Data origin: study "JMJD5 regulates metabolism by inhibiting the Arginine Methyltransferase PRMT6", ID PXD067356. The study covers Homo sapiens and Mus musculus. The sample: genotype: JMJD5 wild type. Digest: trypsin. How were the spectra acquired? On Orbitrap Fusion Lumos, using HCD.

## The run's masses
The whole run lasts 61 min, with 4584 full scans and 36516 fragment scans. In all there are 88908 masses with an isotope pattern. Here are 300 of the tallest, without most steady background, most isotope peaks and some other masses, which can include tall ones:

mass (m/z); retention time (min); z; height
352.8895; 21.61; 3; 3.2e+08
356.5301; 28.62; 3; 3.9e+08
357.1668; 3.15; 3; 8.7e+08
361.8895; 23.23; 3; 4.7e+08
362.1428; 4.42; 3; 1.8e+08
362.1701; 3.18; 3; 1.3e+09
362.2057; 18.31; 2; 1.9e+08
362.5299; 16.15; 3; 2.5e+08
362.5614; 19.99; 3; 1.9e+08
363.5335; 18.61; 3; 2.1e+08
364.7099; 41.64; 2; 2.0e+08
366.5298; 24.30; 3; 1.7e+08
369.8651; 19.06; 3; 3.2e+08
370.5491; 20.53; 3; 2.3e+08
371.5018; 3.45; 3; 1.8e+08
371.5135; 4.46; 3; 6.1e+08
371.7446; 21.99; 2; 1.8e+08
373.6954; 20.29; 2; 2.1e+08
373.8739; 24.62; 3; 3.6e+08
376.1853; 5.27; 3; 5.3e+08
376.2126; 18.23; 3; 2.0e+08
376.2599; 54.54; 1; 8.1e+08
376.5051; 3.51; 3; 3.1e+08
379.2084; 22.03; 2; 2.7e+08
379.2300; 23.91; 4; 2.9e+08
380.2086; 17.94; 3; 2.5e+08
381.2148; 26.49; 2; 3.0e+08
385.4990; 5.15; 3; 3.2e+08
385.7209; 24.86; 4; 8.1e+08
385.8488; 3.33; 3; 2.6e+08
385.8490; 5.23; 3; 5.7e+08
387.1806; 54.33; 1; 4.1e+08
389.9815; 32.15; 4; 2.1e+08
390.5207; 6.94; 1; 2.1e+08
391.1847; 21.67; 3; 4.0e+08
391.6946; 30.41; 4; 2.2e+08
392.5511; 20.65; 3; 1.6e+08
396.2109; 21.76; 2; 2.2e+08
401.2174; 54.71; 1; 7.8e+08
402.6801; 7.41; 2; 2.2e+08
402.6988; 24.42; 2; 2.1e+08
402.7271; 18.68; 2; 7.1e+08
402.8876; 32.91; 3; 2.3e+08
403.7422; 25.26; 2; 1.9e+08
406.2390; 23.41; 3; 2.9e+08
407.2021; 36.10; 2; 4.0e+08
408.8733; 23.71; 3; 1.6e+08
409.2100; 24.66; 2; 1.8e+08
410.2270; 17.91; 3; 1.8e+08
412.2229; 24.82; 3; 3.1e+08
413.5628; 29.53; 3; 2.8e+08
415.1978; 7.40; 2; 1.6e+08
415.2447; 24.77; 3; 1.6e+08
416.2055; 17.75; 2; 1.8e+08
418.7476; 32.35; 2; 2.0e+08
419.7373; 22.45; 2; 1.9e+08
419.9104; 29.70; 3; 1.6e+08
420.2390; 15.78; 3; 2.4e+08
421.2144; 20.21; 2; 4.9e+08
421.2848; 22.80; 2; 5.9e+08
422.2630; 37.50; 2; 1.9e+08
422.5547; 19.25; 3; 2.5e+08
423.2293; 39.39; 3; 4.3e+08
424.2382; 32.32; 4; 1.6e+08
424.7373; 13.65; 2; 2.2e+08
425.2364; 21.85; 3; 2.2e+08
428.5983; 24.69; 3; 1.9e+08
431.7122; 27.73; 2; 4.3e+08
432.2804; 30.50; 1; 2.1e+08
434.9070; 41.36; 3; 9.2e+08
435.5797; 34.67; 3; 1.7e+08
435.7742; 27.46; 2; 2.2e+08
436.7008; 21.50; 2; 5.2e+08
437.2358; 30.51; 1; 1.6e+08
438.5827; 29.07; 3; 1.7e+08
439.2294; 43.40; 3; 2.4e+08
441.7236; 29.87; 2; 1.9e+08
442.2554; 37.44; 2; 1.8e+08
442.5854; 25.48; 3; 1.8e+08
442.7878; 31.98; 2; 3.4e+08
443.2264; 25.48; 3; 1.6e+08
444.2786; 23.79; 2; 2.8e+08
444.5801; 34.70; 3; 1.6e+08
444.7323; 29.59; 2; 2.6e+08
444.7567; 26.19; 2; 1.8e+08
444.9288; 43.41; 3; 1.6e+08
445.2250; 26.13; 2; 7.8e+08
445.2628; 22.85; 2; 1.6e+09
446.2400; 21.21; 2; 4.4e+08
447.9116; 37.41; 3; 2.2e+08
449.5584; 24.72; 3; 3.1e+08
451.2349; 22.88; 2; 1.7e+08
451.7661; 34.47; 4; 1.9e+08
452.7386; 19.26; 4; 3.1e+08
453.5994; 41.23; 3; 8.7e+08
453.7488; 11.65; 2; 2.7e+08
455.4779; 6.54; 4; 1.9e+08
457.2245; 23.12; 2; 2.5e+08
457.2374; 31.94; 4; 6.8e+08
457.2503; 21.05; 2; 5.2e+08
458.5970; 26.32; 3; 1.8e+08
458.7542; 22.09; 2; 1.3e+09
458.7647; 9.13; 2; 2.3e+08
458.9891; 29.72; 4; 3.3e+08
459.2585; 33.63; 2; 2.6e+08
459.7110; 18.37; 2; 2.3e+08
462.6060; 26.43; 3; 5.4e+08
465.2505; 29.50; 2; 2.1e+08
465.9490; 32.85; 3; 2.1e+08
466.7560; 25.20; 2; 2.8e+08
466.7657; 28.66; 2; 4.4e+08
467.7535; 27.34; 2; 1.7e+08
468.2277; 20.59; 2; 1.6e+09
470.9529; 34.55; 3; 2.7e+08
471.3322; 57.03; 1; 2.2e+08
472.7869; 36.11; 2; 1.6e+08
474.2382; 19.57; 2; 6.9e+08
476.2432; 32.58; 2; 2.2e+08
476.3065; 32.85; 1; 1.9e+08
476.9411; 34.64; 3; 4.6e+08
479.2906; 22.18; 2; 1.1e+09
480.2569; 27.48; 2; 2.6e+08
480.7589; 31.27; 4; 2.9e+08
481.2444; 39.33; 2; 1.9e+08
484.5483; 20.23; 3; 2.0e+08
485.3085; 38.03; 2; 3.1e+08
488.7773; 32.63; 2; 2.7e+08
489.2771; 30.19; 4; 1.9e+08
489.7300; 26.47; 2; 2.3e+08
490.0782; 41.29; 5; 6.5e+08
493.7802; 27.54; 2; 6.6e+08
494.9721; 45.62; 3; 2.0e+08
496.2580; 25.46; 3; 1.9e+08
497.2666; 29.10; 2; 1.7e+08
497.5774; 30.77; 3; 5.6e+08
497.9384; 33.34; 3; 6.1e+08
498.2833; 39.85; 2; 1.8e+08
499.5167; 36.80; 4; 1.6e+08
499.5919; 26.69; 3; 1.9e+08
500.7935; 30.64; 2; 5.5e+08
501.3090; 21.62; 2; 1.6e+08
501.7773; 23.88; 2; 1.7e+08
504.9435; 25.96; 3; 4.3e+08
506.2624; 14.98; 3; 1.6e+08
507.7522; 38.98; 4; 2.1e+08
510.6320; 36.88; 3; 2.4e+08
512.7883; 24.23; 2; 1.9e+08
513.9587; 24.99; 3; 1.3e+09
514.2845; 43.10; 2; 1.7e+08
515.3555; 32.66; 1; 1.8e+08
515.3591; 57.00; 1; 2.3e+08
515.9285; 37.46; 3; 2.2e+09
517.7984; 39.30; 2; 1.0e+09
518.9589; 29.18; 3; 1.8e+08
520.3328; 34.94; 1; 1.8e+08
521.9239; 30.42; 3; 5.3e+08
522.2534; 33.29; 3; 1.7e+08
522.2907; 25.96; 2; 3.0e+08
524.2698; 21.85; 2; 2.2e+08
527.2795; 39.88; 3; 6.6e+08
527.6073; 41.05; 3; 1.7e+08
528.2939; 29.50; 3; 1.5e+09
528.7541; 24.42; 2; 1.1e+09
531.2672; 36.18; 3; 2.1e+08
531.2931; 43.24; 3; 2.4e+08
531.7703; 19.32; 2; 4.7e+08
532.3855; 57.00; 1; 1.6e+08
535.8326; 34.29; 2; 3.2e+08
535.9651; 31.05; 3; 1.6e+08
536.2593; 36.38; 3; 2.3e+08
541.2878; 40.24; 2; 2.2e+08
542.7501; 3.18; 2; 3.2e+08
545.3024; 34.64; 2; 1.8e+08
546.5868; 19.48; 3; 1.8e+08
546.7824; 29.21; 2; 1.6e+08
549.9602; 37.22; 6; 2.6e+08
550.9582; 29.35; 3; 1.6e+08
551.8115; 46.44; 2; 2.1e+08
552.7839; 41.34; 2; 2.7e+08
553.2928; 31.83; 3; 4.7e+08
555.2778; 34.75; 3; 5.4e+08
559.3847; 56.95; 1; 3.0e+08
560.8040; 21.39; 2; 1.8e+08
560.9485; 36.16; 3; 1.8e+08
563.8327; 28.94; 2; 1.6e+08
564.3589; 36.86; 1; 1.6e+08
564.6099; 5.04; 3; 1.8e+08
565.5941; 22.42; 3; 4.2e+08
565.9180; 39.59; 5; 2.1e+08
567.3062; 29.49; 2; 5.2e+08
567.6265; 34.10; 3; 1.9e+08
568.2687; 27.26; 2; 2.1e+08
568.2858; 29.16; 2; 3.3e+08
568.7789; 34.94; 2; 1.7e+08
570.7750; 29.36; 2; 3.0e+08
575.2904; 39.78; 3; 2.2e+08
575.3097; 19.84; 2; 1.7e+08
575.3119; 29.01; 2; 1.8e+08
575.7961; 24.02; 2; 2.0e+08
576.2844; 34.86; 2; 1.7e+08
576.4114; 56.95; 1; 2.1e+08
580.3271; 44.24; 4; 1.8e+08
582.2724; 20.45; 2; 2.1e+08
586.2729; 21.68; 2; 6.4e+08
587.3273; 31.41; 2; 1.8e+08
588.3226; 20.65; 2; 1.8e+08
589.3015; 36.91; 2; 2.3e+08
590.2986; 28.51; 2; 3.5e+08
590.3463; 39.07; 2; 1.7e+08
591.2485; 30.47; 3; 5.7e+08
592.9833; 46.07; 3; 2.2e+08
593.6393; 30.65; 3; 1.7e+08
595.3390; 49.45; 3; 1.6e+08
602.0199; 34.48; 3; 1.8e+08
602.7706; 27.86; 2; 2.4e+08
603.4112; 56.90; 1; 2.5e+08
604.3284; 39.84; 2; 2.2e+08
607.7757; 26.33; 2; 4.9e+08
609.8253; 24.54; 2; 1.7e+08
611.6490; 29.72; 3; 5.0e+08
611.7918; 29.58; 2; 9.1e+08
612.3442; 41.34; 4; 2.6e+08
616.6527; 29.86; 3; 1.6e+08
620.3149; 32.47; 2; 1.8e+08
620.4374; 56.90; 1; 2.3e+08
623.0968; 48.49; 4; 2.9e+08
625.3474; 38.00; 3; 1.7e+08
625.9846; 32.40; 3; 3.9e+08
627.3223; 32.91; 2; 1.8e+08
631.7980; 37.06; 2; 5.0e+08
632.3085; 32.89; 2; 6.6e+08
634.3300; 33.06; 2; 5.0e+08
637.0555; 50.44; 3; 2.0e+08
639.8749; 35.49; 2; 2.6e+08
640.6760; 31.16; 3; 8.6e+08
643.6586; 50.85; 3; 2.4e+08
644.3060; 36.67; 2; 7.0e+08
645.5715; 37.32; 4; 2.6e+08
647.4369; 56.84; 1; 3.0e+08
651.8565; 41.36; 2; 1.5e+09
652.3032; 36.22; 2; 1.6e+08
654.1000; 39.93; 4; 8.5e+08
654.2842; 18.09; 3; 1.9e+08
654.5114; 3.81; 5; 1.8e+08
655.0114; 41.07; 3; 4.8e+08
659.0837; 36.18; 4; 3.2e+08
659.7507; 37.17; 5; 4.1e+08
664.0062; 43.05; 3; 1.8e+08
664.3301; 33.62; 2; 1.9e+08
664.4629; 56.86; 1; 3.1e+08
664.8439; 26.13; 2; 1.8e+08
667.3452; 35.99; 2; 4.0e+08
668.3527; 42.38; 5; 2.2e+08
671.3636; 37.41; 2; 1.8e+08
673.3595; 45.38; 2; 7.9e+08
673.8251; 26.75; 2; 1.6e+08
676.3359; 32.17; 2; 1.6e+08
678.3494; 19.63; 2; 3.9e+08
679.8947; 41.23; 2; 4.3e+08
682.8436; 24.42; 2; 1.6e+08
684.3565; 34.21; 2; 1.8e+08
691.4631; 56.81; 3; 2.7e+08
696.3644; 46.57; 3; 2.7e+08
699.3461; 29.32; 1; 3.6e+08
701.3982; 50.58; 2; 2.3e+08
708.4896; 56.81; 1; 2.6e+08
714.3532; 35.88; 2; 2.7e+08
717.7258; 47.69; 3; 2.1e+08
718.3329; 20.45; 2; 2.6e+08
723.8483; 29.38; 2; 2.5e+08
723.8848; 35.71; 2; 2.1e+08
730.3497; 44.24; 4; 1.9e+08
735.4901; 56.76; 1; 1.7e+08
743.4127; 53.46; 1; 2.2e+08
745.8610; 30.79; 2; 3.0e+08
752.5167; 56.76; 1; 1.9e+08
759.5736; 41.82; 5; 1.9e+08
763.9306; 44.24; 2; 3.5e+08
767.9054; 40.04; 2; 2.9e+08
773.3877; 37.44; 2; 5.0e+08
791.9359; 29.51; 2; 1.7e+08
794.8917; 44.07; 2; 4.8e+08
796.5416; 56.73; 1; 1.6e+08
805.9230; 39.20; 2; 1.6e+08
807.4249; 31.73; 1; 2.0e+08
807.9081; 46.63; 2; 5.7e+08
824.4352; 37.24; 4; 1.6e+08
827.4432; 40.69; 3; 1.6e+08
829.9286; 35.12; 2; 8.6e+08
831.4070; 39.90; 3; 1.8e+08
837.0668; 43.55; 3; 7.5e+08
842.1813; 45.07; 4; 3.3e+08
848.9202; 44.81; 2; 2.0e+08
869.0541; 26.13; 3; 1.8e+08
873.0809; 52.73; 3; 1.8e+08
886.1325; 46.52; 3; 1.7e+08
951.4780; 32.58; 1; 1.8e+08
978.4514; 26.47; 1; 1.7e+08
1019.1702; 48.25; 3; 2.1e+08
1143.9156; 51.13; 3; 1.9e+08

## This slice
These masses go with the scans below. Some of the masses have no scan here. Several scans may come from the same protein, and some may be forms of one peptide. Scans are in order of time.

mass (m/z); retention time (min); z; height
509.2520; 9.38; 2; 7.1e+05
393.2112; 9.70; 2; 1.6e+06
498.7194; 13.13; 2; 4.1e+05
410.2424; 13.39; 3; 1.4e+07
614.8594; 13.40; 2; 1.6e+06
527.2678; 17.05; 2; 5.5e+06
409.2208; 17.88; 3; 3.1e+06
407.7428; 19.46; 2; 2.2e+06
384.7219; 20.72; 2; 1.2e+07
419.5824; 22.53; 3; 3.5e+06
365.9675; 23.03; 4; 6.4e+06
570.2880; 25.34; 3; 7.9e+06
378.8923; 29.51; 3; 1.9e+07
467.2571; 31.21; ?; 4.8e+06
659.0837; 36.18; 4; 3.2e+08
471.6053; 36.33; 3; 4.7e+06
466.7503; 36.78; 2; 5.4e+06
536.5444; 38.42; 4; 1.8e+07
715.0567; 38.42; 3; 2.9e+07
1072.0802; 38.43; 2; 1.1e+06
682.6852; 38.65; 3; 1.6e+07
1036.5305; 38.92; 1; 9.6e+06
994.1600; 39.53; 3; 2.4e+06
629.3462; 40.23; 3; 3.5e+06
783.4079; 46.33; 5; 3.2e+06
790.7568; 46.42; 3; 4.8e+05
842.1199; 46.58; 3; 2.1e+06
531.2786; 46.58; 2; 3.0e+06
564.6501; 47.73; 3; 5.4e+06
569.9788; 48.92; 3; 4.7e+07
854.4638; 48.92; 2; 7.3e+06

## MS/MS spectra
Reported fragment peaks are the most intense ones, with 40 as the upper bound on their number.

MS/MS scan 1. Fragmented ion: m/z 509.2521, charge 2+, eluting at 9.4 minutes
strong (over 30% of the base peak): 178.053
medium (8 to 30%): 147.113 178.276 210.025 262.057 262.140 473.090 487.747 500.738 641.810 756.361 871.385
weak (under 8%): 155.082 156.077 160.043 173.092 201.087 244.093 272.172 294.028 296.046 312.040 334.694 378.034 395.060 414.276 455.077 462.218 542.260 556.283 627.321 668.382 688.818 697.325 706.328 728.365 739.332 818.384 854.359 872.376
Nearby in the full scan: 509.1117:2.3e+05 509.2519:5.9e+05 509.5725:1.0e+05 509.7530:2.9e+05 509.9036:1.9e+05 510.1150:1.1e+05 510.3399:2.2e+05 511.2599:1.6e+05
Proposed sequence: [Carbamyl]-RVQEAEDK (fairly high, 85%)
From: Centrosomal protein of 162 kDa (CEP162, Q5TB80)
Labelled peaks: 262.140 y2 | 500.738 precursor-NH3 2+ | 756.361 b6 | 871.385 b7 | 147.113 y1 | 556.283 b4 | 739.332 b6-NH3 | 854.359 b7-NH3 | 627.321 b5 | 462.218 y4 | 818.384 y7 | 728.365 a6

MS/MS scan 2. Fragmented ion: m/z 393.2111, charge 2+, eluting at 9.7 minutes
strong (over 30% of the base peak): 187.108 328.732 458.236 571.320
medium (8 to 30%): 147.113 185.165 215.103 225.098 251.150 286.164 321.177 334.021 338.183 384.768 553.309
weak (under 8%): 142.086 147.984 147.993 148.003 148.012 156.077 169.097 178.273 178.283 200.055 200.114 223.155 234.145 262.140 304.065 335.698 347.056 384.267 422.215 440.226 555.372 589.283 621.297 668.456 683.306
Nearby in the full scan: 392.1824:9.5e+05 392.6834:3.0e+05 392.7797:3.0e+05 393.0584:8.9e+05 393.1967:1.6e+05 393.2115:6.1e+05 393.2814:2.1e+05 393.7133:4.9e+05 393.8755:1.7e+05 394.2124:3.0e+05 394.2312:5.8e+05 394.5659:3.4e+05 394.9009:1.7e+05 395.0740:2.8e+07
Proposed sequence: DVLHSSK (high, 99%)
From: Centrosomal protein of 162 kDa (CEP162, Q5TB80)
Labelled peaks: 187.108 a2 | 571.320 y5 | 458.236 y4 | 321.177 y3 | 215.103 b2 | 251.150 internal LH | 147.113 y1 | 286.164 y5 2+ | 553.309 y5-H2O | 225.098 internal HS | 338.183 internal LHS | 440.226 y4-H2O | 234.145 y2 | 223.155 internal LH-CO | 335.698 y6 2+ | 621.297 b6-H2O

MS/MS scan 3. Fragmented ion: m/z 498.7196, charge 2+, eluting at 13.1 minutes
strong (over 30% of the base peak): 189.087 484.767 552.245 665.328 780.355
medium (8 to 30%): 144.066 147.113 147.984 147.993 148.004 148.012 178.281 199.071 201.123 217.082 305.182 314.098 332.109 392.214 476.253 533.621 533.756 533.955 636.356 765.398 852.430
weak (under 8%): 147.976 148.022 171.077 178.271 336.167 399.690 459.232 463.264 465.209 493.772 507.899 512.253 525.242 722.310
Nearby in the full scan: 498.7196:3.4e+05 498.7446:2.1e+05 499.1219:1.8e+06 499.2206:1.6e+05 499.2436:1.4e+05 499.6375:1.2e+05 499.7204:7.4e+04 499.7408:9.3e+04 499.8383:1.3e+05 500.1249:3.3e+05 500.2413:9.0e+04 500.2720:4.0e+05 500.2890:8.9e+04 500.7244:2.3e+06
Proposed sequence: DTDIC[Carbamidomethyl]SSAK (high, 99%)
From: Biorientation of chromosomes in cell division protein 1-like 1 (BOD1L1, Q8NFC6)
Labelled peaks: 780.355 y7 | 552.245 y5 | 189.087 a2 | 665.328 y6 | 217.082 b2 | 199.071 b2-H2O | 332.109 b3 | 314.098 b3-H2O | 392.214 y4 | 305.182 y3 | 147.113 y1 | 201.123 y2-NH3

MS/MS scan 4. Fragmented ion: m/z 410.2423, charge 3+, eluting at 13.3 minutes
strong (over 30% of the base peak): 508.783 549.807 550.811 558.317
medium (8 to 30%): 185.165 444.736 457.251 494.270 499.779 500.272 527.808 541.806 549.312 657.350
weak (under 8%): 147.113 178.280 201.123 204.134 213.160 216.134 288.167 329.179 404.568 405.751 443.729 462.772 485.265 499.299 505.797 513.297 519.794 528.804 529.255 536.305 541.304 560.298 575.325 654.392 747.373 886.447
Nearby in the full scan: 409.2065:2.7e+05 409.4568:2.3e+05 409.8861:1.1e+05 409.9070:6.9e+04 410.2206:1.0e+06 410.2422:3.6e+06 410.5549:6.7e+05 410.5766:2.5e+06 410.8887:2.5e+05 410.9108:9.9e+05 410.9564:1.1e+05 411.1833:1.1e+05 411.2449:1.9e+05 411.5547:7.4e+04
Proposed sequence: IVIRGDRNTGK (high, 99%)
From: Rab-like protein 6 (RABL6, Q3YEC7)
Labelled peaks: 558.317 y10 2+ | 508.783 y9 2+ | 549.807 y10-NH3 2+ | 185.165 a2 | 500.272 y9-NH3 2+ | 549.312 y10-H2O 2+ | 541.806 b10 2+ | 499.779 y9-H2O 2+ | 213.160 b2 | 147.113 y1 | 654.392 b6 | 747.373 y7 | 288.167 y5 2+ | 886.447 y8-NH3 | 204.134 y2 | 405.751 b7 2+ | 575.325 y5 | 404.568 precursor-NH3 3+ | 513.297 b9 2+ | 443.729 y8-NH3 2+ | 462.772 b8 2+

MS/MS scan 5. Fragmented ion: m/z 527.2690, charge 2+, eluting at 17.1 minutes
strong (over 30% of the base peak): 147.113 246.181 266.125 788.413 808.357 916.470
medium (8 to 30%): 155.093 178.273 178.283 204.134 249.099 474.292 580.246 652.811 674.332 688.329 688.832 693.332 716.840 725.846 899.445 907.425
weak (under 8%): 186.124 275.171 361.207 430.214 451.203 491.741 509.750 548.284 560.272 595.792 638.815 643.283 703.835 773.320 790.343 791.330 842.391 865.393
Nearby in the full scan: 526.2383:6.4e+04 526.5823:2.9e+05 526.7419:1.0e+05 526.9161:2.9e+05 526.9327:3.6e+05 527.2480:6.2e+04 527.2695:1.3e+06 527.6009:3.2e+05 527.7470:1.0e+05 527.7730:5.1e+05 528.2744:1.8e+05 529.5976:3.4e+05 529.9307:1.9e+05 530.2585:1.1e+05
Proposed sequence: HQNAELDVK (high, 99%)
From: Centrosomal protein of 162 kDa (CEP162, Q5TB80)
Labelled peaks: 808.357 b7 | 246.181 y2 | 147.113 y1 | 788.413 y7 | 916.470 y8 | 266.125 b2 | 580.246 b5 | 899.445 y8-NH3 | 907.425 b8 | 474.292 y4 | 249.099 b2-NH3 | 693.332 b6 | 361.207 y3 | 790.343 b7-H2O | 451.203 b4 | 791.330 b7-NH3

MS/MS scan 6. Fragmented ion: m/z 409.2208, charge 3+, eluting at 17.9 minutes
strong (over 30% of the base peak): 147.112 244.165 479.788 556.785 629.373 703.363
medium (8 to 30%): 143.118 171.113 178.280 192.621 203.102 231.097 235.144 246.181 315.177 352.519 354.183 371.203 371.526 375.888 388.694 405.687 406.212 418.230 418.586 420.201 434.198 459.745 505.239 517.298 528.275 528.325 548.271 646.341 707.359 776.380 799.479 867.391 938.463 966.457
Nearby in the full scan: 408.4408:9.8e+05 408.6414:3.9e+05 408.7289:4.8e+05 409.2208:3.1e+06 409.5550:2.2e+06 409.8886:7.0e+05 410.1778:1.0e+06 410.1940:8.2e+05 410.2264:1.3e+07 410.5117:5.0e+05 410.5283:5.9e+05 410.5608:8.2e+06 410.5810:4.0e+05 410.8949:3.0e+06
Proposed sequence: LGHRENLC[Carbamidomethyl]VK (high, 99%)
From: FYVE, RhoGEF and PH domain-containing protein 6 (FGD6, Q6ZV73)
Labelled peaks: 556.785 y9 2+ | 147.112 y1 | 528.275 y8 2+ | 352.519 y8 3+ | 707.359 b6 | 171.113 b2 | 246.181 y2 | 371.526 y9 3+ | 354.183 b6 2+ | 406.212 y3 | 548.271 y9-NH3 2+ | 143.118 a2 | 459.745 y7 2+

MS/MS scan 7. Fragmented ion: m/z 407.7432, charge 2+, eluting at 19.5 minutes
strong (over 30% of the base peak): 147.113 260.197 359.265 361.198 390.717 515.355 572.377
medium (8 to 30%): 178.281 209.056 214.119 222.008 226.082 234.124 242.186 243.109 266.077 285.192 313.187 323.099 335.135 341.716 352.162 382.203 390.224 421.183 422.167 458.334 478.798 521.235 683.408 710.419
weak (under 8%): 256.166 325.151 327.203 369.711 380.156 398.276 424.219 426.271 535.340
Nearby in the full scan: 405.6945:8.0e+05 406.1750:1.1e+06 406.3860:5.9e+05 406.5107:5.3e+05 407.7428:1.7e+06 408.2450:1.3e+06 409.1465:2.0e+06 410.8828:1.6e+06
Proposed sequence: NQGGVVLK (high, 99%)
From: FYVE, RhoGEF and PH domain-containing protein 6 (FGD6, Q6ZV73)
Labelled peaks: 572.377 y6 | 147.113 y1 | 260.197 y2 | 359.265 y3 | 515.355 y5 | 226.082 b2-NH3 | 313.187 internal GGVV | 243.109 b2 | 683.408 y7-NH3 | 458.334 y4 | 214.119 internal GGV | 242.186 y2-H2O | 256.166 internal GVV

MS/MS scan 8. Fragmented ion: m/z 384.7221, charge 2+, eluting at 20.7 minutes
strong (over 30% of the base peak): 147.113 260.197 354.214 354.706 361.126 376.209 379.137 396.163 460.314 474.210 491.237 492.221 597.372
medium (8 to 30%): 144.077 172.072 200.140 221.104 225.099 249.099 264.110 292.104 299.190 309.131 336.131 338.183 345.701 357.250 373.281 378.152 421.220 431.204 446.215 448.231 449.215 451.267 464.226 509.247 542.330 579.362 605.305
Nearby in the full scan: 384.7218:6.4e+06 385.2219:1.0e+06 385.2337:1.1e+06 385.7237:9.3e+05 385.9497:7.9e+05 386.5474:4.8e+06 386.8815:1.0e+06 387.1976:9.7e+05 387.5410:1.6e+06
Proposed sequence: [Carbamyl]-AGHSLIK (fairly high, 90%)
From: Unconventional myosin-Ib (Myo1b, P46735, Mus musculus)
Labelled peaks: 147.113 y1 | 376.209 precursor-NH3 2+ | 460.314 y4 | 597.372 y5 | 491.237 b5-H2O | 260.197 y2 | 396.163 b4 | 378.152 b4-H2O | 299.190 y5 2+ | 309.131 b3 | 451.267 internal HSLI | 225.099 internal HS | 338.183 internal HSL | 509.247 b5 | 172.072 b2 | 144.077 a2 | 373.281 y3 | 579.362 y5-H2O

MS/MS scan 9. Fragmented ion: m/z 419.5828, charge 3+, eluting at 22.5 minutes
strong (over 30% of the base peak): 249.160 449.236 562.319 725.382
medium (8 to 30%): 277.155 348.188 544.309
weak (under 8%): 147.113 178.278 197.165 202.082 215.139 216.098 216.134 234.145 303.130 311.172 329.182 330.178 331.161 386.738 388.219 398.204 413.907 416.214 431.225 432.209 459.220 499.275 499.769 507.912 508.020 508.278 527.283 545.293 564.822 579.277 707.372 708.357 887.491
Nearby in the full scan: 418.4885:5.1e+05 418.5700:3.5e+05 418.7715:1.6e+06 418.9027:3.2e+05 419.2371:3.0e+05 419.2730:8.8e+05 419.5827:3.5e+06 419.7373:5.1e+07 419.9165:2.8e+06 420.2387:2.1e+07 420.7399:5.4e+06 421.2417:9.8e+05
Proposed sequence: KIQDLERQVK (fairly high, 90%)
From: Centrosomal protein of 162 kDa (CEP162, Q5TB80)
Labelled peaks: 564.822 y9 2+ | 508.278 y8 2+ | 147.113 y1 | 413.907 precursor-NH3 3+ | 499.769 y8-NH3 2+ | 887.491 y7 | 386.738 y6 2+ | 499.275 y8-H2O 2+

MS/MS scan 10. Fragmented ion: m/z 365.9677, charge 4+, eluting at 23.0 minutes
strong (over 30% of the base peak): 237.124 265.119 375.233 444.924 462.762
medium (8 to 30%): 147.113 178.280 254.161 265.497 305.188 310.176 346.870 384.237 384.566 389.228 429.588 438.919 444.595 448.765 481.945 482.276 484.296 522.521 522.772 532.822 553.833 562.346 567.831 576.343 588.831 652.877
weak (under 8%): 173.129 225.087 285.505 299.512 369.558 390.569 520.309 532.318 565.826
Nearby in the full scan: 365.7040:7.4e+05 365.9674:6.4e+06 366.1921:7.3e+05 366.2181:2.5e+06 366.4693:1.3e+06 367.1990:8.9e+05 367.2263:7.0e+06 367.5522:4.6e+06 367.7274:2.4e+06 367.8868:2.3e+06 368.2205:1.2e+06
Proposed sequence: RPVERRFPIYK (high, 99%)
From: General transcription factor 3C polypeptide 2 (GTF3C2, Q8WUA4)
Labelled peaks: 462.762 b7-NH3 2+ | 384.566 b9 3+ | 147.113 y1 | 389.228 b6-NH3 2+ | 310.176 y2 | 652.877 y10 2+ | 438.919 b10 3+ | 346.870 b8 3+ | 482.276 b4 | 576.343 b9 2+ | 567.831 b9-NH3 2+ | 254.161 b2 | 265.497 b6 3+ | 520.309 y4

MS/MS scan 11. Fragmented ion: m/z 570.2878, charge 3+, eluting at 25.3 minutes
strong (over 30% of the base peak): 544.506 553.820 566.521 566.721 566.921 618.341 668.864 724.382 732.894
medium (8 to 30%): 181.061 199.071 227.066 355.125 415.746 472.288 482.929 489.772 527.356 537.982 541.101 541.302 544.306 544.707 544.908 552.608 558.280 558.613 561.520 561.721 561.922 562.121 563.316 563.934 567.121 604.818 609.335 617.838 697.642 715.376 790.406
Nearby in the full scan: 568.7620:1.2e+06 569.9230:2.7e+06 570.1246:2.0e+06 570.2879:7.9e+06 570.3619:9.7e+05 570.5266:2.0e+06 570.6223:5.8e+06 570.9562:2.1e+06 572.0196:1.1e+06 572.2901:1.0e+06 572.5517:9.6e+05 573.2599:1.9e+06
Proposed sequence: EDQTEYLEERRIK (high, 99%)
From: Heat shock protein HSP 90-alpha (HSP90AA1, P07900)
Labelled peaks: 668.864 y10 2+ | 618.341 y9 2+ | 553.820 y8 2+ | 724.382 y11-NH3 2+ | 732.894 y11 2+ | 472.288 y7 2+ | 227.066 b2-H2O | 790.406 y12 2+ | 609.335 y9-H2O 2+ | 355.125 b3-H2O | 415.746 y6 2+

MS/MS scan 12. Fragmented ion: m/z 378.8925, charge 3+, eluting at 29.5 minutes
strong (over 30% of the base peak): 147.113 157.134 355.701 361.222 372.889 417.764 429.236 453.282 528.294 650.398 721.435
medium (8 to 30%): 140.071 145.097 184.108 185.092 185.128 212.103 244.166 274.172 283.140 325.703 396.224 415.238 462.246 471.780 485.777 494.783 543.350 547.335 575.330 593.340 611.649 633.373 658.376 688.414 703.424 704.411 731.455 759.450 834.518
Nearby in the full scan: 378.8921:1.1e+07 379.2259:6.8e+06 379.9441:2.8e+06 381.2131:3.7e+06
Proposed sequence: QTALASRFLK (high, 99%)
From: Eukaryotic translation initiation factor 3 subunit C-like protein (EIF3CL, B5ME19) (or a close relative)
Labelled peaks: 721.435 y6 | 361.222 y6 2+ | 417.764 y7 2+ | 650.398 y5 | 355.701 b7-H2O 2+ | 372.889 precursor-H2O 3+ | 157.134 internal AL-CO | 453.282 y8 2+ | 429.236 b8-H2O 2+ | 147.113 y1 | 834.518 y7 | 485.777 b9-H2O 2+ | 325.703 y5 2+ | 212.103 b2-H2O | 185.128 internal AL | 396.224 b4-H2O | 494.783 b9 2+ | 283.140 b3-H2O | 704.411 y6-NH3 | 703.424 y6-H2O | 462.246 internal ASRF | 633.373 y5-NH3

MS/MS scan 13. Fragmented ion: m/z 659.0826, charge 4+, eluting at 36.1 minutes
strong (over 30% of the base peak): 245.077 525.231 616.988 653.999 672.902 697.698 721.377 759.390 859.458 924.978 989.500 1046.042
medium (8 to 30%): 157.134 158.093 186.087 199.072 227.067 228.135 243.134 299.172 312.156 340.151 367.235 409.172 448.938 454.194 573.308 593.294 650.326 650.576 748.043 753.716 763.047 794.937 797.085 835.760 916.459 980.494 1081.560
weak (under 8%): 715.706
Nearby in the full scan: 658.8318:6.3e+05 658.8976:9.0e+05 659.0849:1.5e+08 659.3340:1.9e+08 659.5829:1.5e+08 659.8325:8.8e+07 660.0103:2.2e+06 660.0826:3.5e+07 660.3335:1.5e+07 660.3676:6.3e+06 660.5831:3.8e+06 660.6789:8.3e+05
Proposed sequence: unknown

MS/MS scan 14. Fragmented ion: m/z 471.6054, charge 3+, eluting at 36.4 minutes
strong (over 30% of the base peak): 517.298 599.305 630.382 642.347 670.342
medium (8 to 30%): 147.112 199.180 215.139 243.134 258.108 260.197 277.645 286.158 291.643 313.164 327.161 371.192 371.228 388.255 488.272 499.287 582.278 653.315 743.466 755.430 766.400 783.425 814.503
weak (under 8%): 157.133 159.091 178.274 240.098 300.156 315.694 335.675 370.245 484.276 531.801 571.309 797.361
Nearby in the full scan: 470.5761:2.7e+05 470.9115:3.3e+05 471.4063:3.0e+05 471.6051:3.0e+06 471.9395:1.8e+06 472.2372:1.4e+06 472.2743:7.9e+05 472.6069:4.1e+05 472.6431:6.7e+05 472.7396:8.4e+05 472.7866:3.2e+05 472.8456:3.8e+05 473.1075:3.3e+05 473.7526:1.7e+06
Proposed sequence: WRGAQALIEQIK (high, 99%)
From: Centrosomal protein of 162 kDa (CEP162, Q5TB80)
Labelled peaks: 630.382 y5 | 670.342 b6 | 517.298 y4 | 642.347 a6 | 599.305 b5 | 783.425 b7 | 371.192 internal IEQ | 743.466 y6 | 243.134 internal IE | 499.287 y4-H2O | 260.197 y2 | 814.503 y7 | 582.278 b5-NH3 | 147.112 y1 | 755.430 a7 | 653.315 b6-NH3 | 388.255 y3 | 215.139 internal IE-CO | 291.643 b5-NH3 2+ | 327.161 b6-NH3 2+ | 258.108 internal EQ | 766.400 b7-NH3 | 371.228 y3-NH3 | 300.156 b5 2+ | 484.276 internal LIEQ | 370.245 y3-H2O | 315.694 y5 2+ | 571.309 a5 | 159.091 W immonium | 335.675 b6 2+ | 240.098 internal EQ-H2O

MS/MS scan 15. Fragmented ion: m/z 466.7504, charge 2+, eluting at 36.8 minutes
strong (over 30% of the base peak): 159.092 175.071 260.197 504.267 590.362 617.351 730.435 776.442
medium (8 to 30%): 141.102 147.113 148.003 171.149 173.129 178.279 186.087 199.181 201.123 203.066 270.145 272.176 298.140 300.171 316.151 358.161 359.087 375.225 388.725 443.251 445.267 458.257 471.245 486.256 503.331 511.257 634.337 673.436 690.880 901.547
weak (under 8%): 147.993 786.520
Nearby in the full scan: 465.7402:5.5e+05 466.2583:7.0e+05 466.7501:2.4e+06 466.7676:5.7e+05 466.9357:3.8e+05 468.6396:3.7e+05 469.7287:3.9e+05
Proposed sequence: DSLLEDIK (high, 99%)
From: Centrosomal protein of 162 kDa (CEP162, Q5TB80)
Labelled peaks: 617.351 y5 | 260.197 y2 | 730.435 y6 | 504.267 y4 | 175.071 a2 | 147.113 y1 | 298.140 b3-H2O | 358.161 internal LED | 203.066 b2 | 375.225 y3 | 471.245 internal LLED | 316.151 b3 | 201.123 internal SL | 173.129 internal SL-CO | 300.171 y5-H2O 2+ | 443.251 internal SLLE | 486.256 y4-H2O

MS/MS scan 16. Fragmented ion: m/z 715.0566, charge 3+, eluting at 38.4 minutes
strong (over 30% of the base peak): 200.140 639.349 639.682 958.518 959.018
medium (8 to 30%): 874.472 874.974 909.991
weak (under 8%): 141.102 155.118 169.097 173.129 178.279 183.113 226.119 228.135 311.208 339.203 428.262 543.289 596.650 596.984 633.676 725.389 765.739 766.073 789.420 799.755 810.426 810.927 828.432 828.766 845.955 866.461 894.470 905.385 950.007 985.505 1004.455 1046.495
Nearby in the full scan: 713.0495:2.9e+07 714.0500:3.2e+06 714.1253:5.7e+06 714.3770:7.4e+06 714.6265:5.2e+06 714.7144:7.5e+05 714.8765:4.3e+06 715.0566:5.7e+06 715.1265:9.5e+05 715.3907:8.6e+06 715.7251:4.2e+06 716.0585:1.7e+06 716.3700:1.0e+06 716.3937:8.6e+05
Proposed sequence: NIPAGLQSMNQALQRRFAK (fairly high, 90%)
From: Rab-like protein 6 (RABL6, Q3YEC7)
Labelled peaks: 959.018 y17 2+ M+1 | 958.518 y17 2+ | 639.682 y17 3+ M+1 | 639.349 y17 3+ | 200.140 a2 | 874.974 y15 2+ M+1 | 874.472 y15 2+ | 909.991 y16 2+ | 789.420 y13 2+ | 950.007 y17-NH3 2+ | 228.135 b2 | 725.389 y12 2+ | 183.113 y3 2+ | 845.955 y14 2+ | 226.119 internal PAG | 339.203 internal IPAG

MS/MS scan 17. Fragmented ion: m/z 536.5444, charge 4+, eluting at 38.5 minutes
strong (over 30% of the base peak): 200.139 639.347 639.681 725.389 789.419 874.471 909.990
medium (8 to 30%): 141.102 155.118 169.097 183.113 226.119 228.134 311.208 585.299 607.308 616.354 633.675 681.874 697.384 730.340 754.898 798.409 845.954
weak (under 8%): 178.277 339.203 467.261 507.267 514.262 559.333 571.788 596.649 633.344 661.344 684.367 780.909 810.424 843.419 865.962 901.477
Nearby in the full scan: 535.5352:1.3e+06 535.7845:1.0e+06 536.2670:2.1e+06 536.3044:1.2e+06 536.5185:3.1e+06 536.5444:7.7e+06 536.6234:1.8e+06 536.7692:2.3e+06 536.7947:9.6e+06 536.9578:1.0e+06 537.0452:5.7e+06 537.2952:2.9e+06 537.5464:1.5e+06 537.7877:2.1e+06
The same neutral mass as scan 16, at another charge and at about the same time. Recurring here: scan 16's b2, y3 2+, y12 2+, y13 2+, y14 2+, y15 2+, y16 2+ and y17 3+.
Proposed sequence: NIPAGLQSMNQALQRRFAK (high, 99%)
From: Rab-like protein 6 (RABL6, Q3YEC7)
Labelled peaks: 639.681 y17 3+ M+1 | 200.139 a2 | 639.347 y17 3+ | 874.471 y15 2+ | 909.990 y16 2+ | 725.389 y12 2+ | 789.419 y13 2+ | 616.354 y10 2+ | 141.102 internal PA-CO | 169.097 internal PA | 228.134 b2 | 845.954 y14 2+ | 681.874 y11 2+ | 226.119 internal PAG | 183.113 y3 2+ | 865.962 y15-NH3 2+ | 780.909 y13-NH3 2+ | 339.203 internal IPAG | 901.477 y16-NH3 2+ | 467.261 internal PAGLQ | 559.333 y9 2+

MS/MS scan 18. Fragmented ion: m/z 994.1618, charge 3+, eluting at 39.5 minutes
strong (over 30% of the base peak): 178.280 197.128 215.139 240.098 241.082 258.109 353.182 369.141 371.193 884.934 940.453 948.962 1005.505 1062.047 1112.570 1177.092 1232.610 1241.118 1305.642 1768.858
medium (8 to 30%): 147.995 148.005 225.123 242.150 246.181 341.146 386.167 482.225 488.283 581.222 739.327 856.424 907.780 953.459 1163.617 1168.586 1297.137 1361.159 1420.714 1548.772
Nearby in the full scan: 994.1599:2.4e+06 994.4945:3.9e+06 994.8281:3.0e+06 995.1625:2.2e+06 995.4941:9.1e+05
Proposed sequence: EIQEQETLLQGYQQENERLYNQVK (fairly high, 95%)
From: Centrosomal protein of 162 kDa (CEP162, Q5TB80)
Labelled peaks: 1005.505 y16 2+ | 215.139 a2 | 884.934 y14 2+ | 353.182 b3-H2O | 258.109 internal QE | 948.962 y15 2+ | 1112.570 y18 2+ | 1177.092 y19 2+ | 940.453 y15-NH3 2+ | 1062.047 y17 2+ | 371.193 b3 | 1232.610 y20-NH3 2+ | 1768.858 y14 | 1305.642 y21 2+ | 240.098 internal QE-H2O | 1241.118 y20 2+ | 482.225 b4-H2O | 225.123 b2-H2O | 1420.714 y11 | 1297.137 y21-NH3 2+ | 1548.772 y12 | 488.283 y4 | 386.167 internal QEQ | 1168.586 y19-NH3 2+ | 242.150 internal IQ | 1163.617 y9 | 856.424 y13 2+ | 739.327 b6-H2O | 953.459 b8-H2O | 1361.159 y22-NH3 2+ | 246.181 y2

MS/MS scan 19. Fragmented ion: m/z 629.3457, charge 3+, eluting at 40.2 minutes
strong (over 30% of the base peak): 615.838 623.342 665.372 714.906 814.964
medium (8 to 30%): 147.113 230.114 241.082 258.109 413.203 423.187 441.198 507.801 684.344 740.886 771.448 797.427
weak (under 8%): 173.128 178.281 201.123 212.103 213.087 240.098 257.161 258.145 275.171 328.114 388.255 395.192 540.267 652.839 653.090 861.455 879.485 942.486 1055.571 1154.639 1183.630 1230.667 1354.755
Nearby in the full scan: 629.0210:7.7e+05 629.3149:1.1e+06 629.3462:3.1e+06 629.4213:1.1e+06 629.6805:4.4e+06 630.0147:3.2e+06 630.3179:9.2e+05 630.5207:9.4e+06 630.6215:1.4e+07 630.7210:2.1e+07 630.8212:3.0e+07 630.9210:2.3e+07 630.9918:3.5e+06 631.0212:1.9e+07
Proposed sequence: QESLVVSEVREEILQK (high, 99%)
From: Centrosomal protein of 162 kDa (CEP162, Q5TB80)
Labelled peaks: 623.342 precursor-H2O 3+ | 665.372 y11 2+ | 714.906 y12 2+ | 814.964 y14 2+ | 615.838 y10 2+ | 441.198 b4-NH3 | 740.886 b13-H2O 2+ | 684.344 b12-H2O 2+ | 507.801 y8 2+ | 147.113 y1 | 797.427 b14-H2O 2+ | 771.448 y13 2+ | 230.114 a2 | 241.082 b2-NH3 | 258.109 b2 | 258.145 y2-NH3 | 173.128 internal SL-CO | 540.267 b5-NH3 | 328.114 b3-NH3 | 275.171 y2 | 879.485 y15 2+ | 861.455 b15-H2O 2+ | 240.098 b2-H2O | 1230.667 y10 | 388.255 y3 | 201.123 internal SL | 257.161 y2-H2O

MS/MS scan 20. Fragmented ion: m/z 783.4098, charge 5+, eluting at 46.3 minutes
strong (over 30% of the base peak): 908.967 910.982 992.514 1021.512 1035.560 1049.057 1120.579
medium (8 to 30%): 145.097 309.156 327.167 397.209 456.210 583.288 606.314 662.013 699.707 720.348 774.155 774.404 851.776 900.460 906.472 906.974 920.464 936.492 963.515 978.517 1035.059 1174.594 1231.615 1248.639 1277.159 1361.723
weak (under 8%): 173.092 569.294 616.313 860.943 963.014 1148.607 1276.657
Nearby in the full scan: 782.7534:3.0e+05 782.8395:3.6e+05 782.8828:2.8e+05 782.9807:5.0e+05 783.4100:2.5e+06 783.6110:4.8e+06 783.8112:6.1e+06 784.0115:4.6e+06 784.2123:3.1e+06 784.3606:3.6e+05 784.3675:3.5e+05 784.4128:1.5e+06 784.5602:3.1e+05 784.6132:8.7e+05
Proposed sequence: TALWHRLQGRPFVEEYIPTQEIQVTSIHWSYK (fairly high, 90%)
From: Rab-like protein 6 (RABL6, Q3YEC7)
Labelled peaks: 992.514 b16 2+ | 1049.057 b17 2+ | 910.982 b15 2+ | 908.967 y15 2+ | 1021.512 y8 | 1120.579 y9 | 1248.639 y10 | 606.314 y15 3+ | 662.013 b16 3+ | 456.210 internal PTQE | 920.464 y7 | 720.348 y5 | 1277.159 b21 2+ M+1 | 583.288 y4 | 900.460 y15-NH3 2+ | 1231.615 y10-NH3 | 145.097 a2 | 309.156 internal PTQ-H2O | 327.167 internal PTQ | 1361.723 y11 | 699.707 b17 3+ | 397.209 y3 | 1276.657 b21 2+ | 173.092 b2 | 569.294 internal PTQEI | 616.313 y10-NH3 2+

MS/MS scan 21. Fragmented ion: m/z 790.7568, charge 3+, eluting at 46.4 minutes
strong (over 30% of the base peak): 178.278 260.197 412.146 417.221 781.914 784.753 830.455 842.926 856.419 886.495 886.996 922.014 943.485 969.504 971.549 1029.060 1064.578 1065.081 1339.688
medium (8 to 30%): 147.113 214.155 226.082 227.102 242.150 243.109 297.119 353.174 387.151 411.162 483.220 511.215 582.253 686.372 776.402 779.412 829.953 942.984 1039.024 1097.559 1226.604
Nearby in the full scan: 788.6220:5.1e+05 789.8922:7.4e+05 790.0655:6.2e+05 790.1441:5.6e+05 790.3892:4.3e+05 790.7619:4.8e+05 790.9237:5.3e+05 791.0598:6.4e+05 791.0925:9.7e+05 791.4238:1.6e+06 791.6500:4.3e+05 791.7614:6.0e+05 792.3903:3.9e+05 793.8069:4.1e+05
Proposed sequence: QNADVALQNLRVVMNSAQASIK (fairly high, 90%)
From: Endosome-associated-trafficking regulator 1 (ENTR1, Q96C92)
Labelled peaks: 922.014 y17 2+ | 784.753 precursor-H2O 3+ | 886.996 y16 2+ M+1 | 412.146 b4-NH3 | 1065.081 y20 2+ M+1 | 886.495 y16 2+ | 1064.578 y20 2+ | 830.455 y15 2+ M+1 | 971.549 y18 2+ | 1029.060 y19 2+ | 260.197 y2 | 214.155 internal LQ-CO | 686.372 y19 3+ | 829.953 y15 2+ | 147.113 y1 | 511.215 b5-NH3 | 226.082 b2-NH3 | 242.150 internal LQ | 297.119 b3-NH3 | 243.109 b2 | 582.253 b6-NH3 | 411.162 b4-H2O

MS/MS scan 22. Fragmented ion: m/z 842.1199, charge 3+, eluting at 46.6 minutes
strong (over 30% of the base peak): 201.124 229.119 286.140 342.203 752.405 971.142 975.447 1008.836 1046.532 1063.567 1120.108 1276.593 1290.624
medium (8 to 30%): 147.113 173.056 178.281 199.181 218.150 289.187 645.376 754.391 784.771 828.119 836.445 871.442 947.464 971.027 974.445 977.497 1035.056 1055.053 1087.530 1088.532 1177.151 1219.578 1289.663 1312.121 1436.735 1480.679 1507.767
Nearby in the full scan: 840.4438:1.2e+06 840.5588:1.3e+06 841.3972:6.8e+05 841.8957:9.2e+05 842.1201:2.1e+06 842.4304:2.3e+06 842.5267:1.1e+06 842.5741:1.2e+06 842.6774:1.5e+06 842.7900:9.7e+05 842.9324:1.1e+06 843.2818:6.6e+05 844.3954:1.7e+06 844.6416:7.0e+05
Proposed sequence: [Carbamyl]-ELLGQGLLLRSLQERNQEQEK (low, 40%)
From: Eukaryotic translation initiation factor 3 subunit C-like protein (EIF3CL, B5ME19) (or a close relative), if the peptide is right
Labelled peaks: 1063.567 y18 2+ | 1120.108 y19 2+ | 286.140 b2 | 173.056 b1 | 147.113 y1 | 971.027 y16 2+ | 1055.053 y18-NH3 2+ | 836.445 precursor-NH3 3+ | 784.771 y20 3+ | 1035.056 y17 2+

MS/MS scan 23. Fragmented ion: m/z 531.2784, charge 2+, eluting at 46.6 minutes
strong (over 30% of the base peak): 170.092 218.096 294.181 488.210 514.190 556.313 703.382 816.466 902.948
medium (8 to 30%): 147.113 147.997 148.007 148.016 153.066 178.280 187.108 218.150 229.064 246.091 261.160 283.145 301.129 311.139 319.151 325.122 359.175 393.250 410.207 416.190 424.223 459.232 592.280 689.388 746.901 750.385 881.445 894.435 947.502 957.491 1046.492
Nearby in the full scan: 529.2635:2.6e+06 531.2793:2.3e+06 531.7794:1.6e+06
Proposed sequence: NMLFYVFK (high, 99%)
From: FYVE, RhoGEF and PH domain-containing protein 6 (FGD6, Q6ZV73)
Labelled peaks: 816.466 y6 | 703.382 y5 | 218.096 a2 | 294.181 y2 | 556.313 y4 | 393.250 y3 | 246.091 b2 | 147.113 y1 | 424.223 internal LFY | 359.175 b3 | 283.145 internal FY-CO | 311.139 internal FY | 410.207 internal FYV | 261.160 internal LF | 947.502 y7 | 229.064 b2-NH3

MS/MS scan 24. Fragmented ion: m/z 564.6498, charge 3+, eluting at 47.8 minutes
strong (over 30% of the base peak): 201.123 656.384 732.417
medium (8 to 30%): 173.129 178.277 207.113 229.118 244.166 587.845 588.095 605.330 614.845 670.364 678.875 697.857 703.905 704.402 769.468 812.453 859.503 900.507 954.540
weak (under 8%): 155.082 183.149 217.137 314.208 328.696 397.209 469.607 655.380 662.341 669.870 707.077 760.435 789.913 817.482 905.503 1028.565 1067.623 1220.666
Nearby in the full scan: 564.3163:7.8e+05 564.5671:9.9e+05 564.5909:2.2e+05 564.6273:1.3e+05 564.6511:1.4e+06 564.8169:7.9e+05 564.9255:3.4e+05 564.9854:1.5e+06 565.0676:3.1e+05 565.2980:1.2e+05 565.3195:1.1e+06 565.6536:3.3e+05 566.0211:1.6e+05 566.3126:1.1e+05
Proposed sequence: DLGPLEIHLVPYTPK (high, 99%)
From: FYVE, RhoGEF and PH domain-containing protein 6 (FGD6, Q6ZV73)
Labelled peaks: 201.123 a2 | 732.417 y13 2+ | 605.330 y5 | 244.166 y2 | 704.402 y6 | 954.540 y8 | 229.118 b2 | 703.905 y12 2+ | 817.482 y7 | 469.607 y12 3+ | 1067.623 y9 | 655.380 y11 2+ | 397.209 internal GPLE | 155.082 internal GP

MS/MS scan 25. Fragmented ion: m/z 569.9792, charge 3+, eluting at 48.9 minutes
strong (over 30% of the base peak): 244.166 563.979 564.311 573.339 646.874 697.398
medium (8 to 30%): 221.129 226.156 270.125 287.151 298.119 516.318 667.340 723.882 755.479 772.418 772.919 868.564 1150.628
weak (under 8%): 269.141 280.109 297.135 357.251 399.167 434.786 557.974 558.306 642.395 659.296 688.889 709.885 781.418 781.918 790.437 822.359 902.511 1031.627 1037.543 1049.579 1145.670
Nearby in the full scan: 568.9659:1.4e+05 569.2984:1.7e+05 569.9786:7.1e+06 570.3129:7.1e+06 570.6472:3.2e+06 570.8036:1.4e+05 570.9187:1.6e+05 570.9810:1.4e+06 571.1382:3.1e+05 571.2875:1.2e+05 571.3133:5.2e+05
Proposed sequence: QWTFNYILRELPK (high, 99%)
From: Rab-like protein 6 (RABL6, Q3YEC7)
Labelled peaks: 564.311 precursor-H2O 3+ M+1 | 563.979 precursor-H2O 3+ | 697.398 y11 2+ | 646.874 y10 2+ | 244.166 y2 | 573.339 y9 2+ | 667.340 b10-H2O 2+ | 723.882 b11-H2O 2+ | 755.479 y6 | 287.151 a2 | 298.119 b2-NH3 | 516.318 y8 2+ | 868.564 y7 | 226.156 y2-H2O | 781.918 y12-NH3 2+ | 781.418 b12 2+ | 659.296 b5-H2O | 790.437 y12 2+ | 1145.670 y9 | 399.167 b3-NH3 | 822.359 b6-H2O | 297.135 b2-H2O | 1031.627 y8 | 434.786 y7 2+ | 357.251 y3 | 688.889 y11-NH3 2+ | 642.395 y5

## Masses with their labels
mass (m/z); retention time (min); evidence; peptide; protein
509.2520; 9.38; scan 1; [Carbamyl]-RVQEAEDK; CEP162
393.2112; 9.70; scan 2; DVLHSSK; CEP162
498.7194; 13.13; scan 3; DTDIC[Carbamidomethyl]SSAK; BOD1L1
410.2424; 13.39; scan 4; IVIRGDRNTGK; RABL6
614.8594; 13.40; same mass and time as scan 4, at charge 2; IVIRGDRNTGK; RABL6
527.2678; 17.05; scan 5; HQNAELDVK; CEP162
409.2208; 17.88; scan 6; LGHRENLC[Carbamidomethyl]VK; FGD6
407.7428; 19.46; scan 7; NQGGVVLK; FGD6
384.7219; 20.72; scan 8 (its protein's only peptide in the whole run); [Carbamyl]-AGHSLIK; Myo1b (rests on one peptide)
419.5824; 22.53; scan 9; KIQDLERQVK; CEP162
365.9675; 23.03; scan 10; RPVERRFPIYK; GTF3C2
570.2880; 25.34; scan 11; EDQTEYLEERRIK; HSP90AA1
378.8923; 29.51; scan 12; QTALASRFLK; EIF3CL (or a close relative)
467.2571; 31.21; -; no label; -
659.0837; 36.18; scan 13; no label; -
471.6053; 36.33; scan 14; WRGAQALIEQIK; CEP162
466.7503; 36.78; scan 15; DSLLEDIK; CEP162
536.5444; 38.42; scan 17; NIPAGLQSMNQALQRRFAK; RABL6
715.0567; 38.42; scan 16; NIPAGLQSMNQALQRRFAK; RABL6
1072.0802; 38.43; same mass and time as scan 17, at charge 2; NIPAGLQSMNQALQRRFAK; RABL6
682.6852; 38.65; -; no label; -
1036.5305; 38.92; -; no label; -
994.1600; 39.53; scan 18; EIQEQETLLQGYQQENERLYNQVK; CEP162
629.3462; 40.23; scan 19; QESLVVSEVREEILQK; CEP162
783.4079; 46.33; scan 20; TALWHRLQGRPFVEEYIPTQEIQVTSIHWSYK; RABL6
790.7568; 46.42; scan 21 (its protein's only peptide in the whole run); QNADVALQNLRVVMNSAQASIK; ENTR1 (rests on one peptide)
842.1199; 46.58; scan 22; [Carbamyl]-ELLGQGLLLRSLQERNQEQEK (only a guess); EIF3CL (or a close relative), if the peptide is right
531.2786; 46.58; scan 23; NMLFYVFK; FGD6
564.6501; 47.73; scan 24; DLGPLEIHLVPYTPK; FGD6
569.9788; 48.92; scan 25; QWTFNYILRELPK; RABL6
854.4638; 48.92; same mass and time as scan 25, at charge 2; QWTFNYILRELPK; RABL6

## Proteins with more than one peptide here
- Scans 1, 2, 5, 9, 14, 15, 18 and 19: 8 peptides of Centrosomal protein of 162 kDa (CEP162, Q5TB80). These scans cover residues 618-637, 709-732, 799-806, 920-929, 1054-1062, 1138-1144 and 1274-1289 of its 1403 residues.
- Scans 4, 16, 17, 20 and 25: 4 peptides of Rab-like protein 6 (RABL6, Q3YEC7). These scans cover residues 20-38, 46-88 and 152-164 of its 729 residues.
- Scans 6, 7, 23 and 24: 4 peptides of FYVE, RhoGEF and PH domain-containing protein 6 (FGD6, Q6ZV73). These scans cover residues 120-129, 168-175, 297-311 and 1403-1410 of its 1430 residues.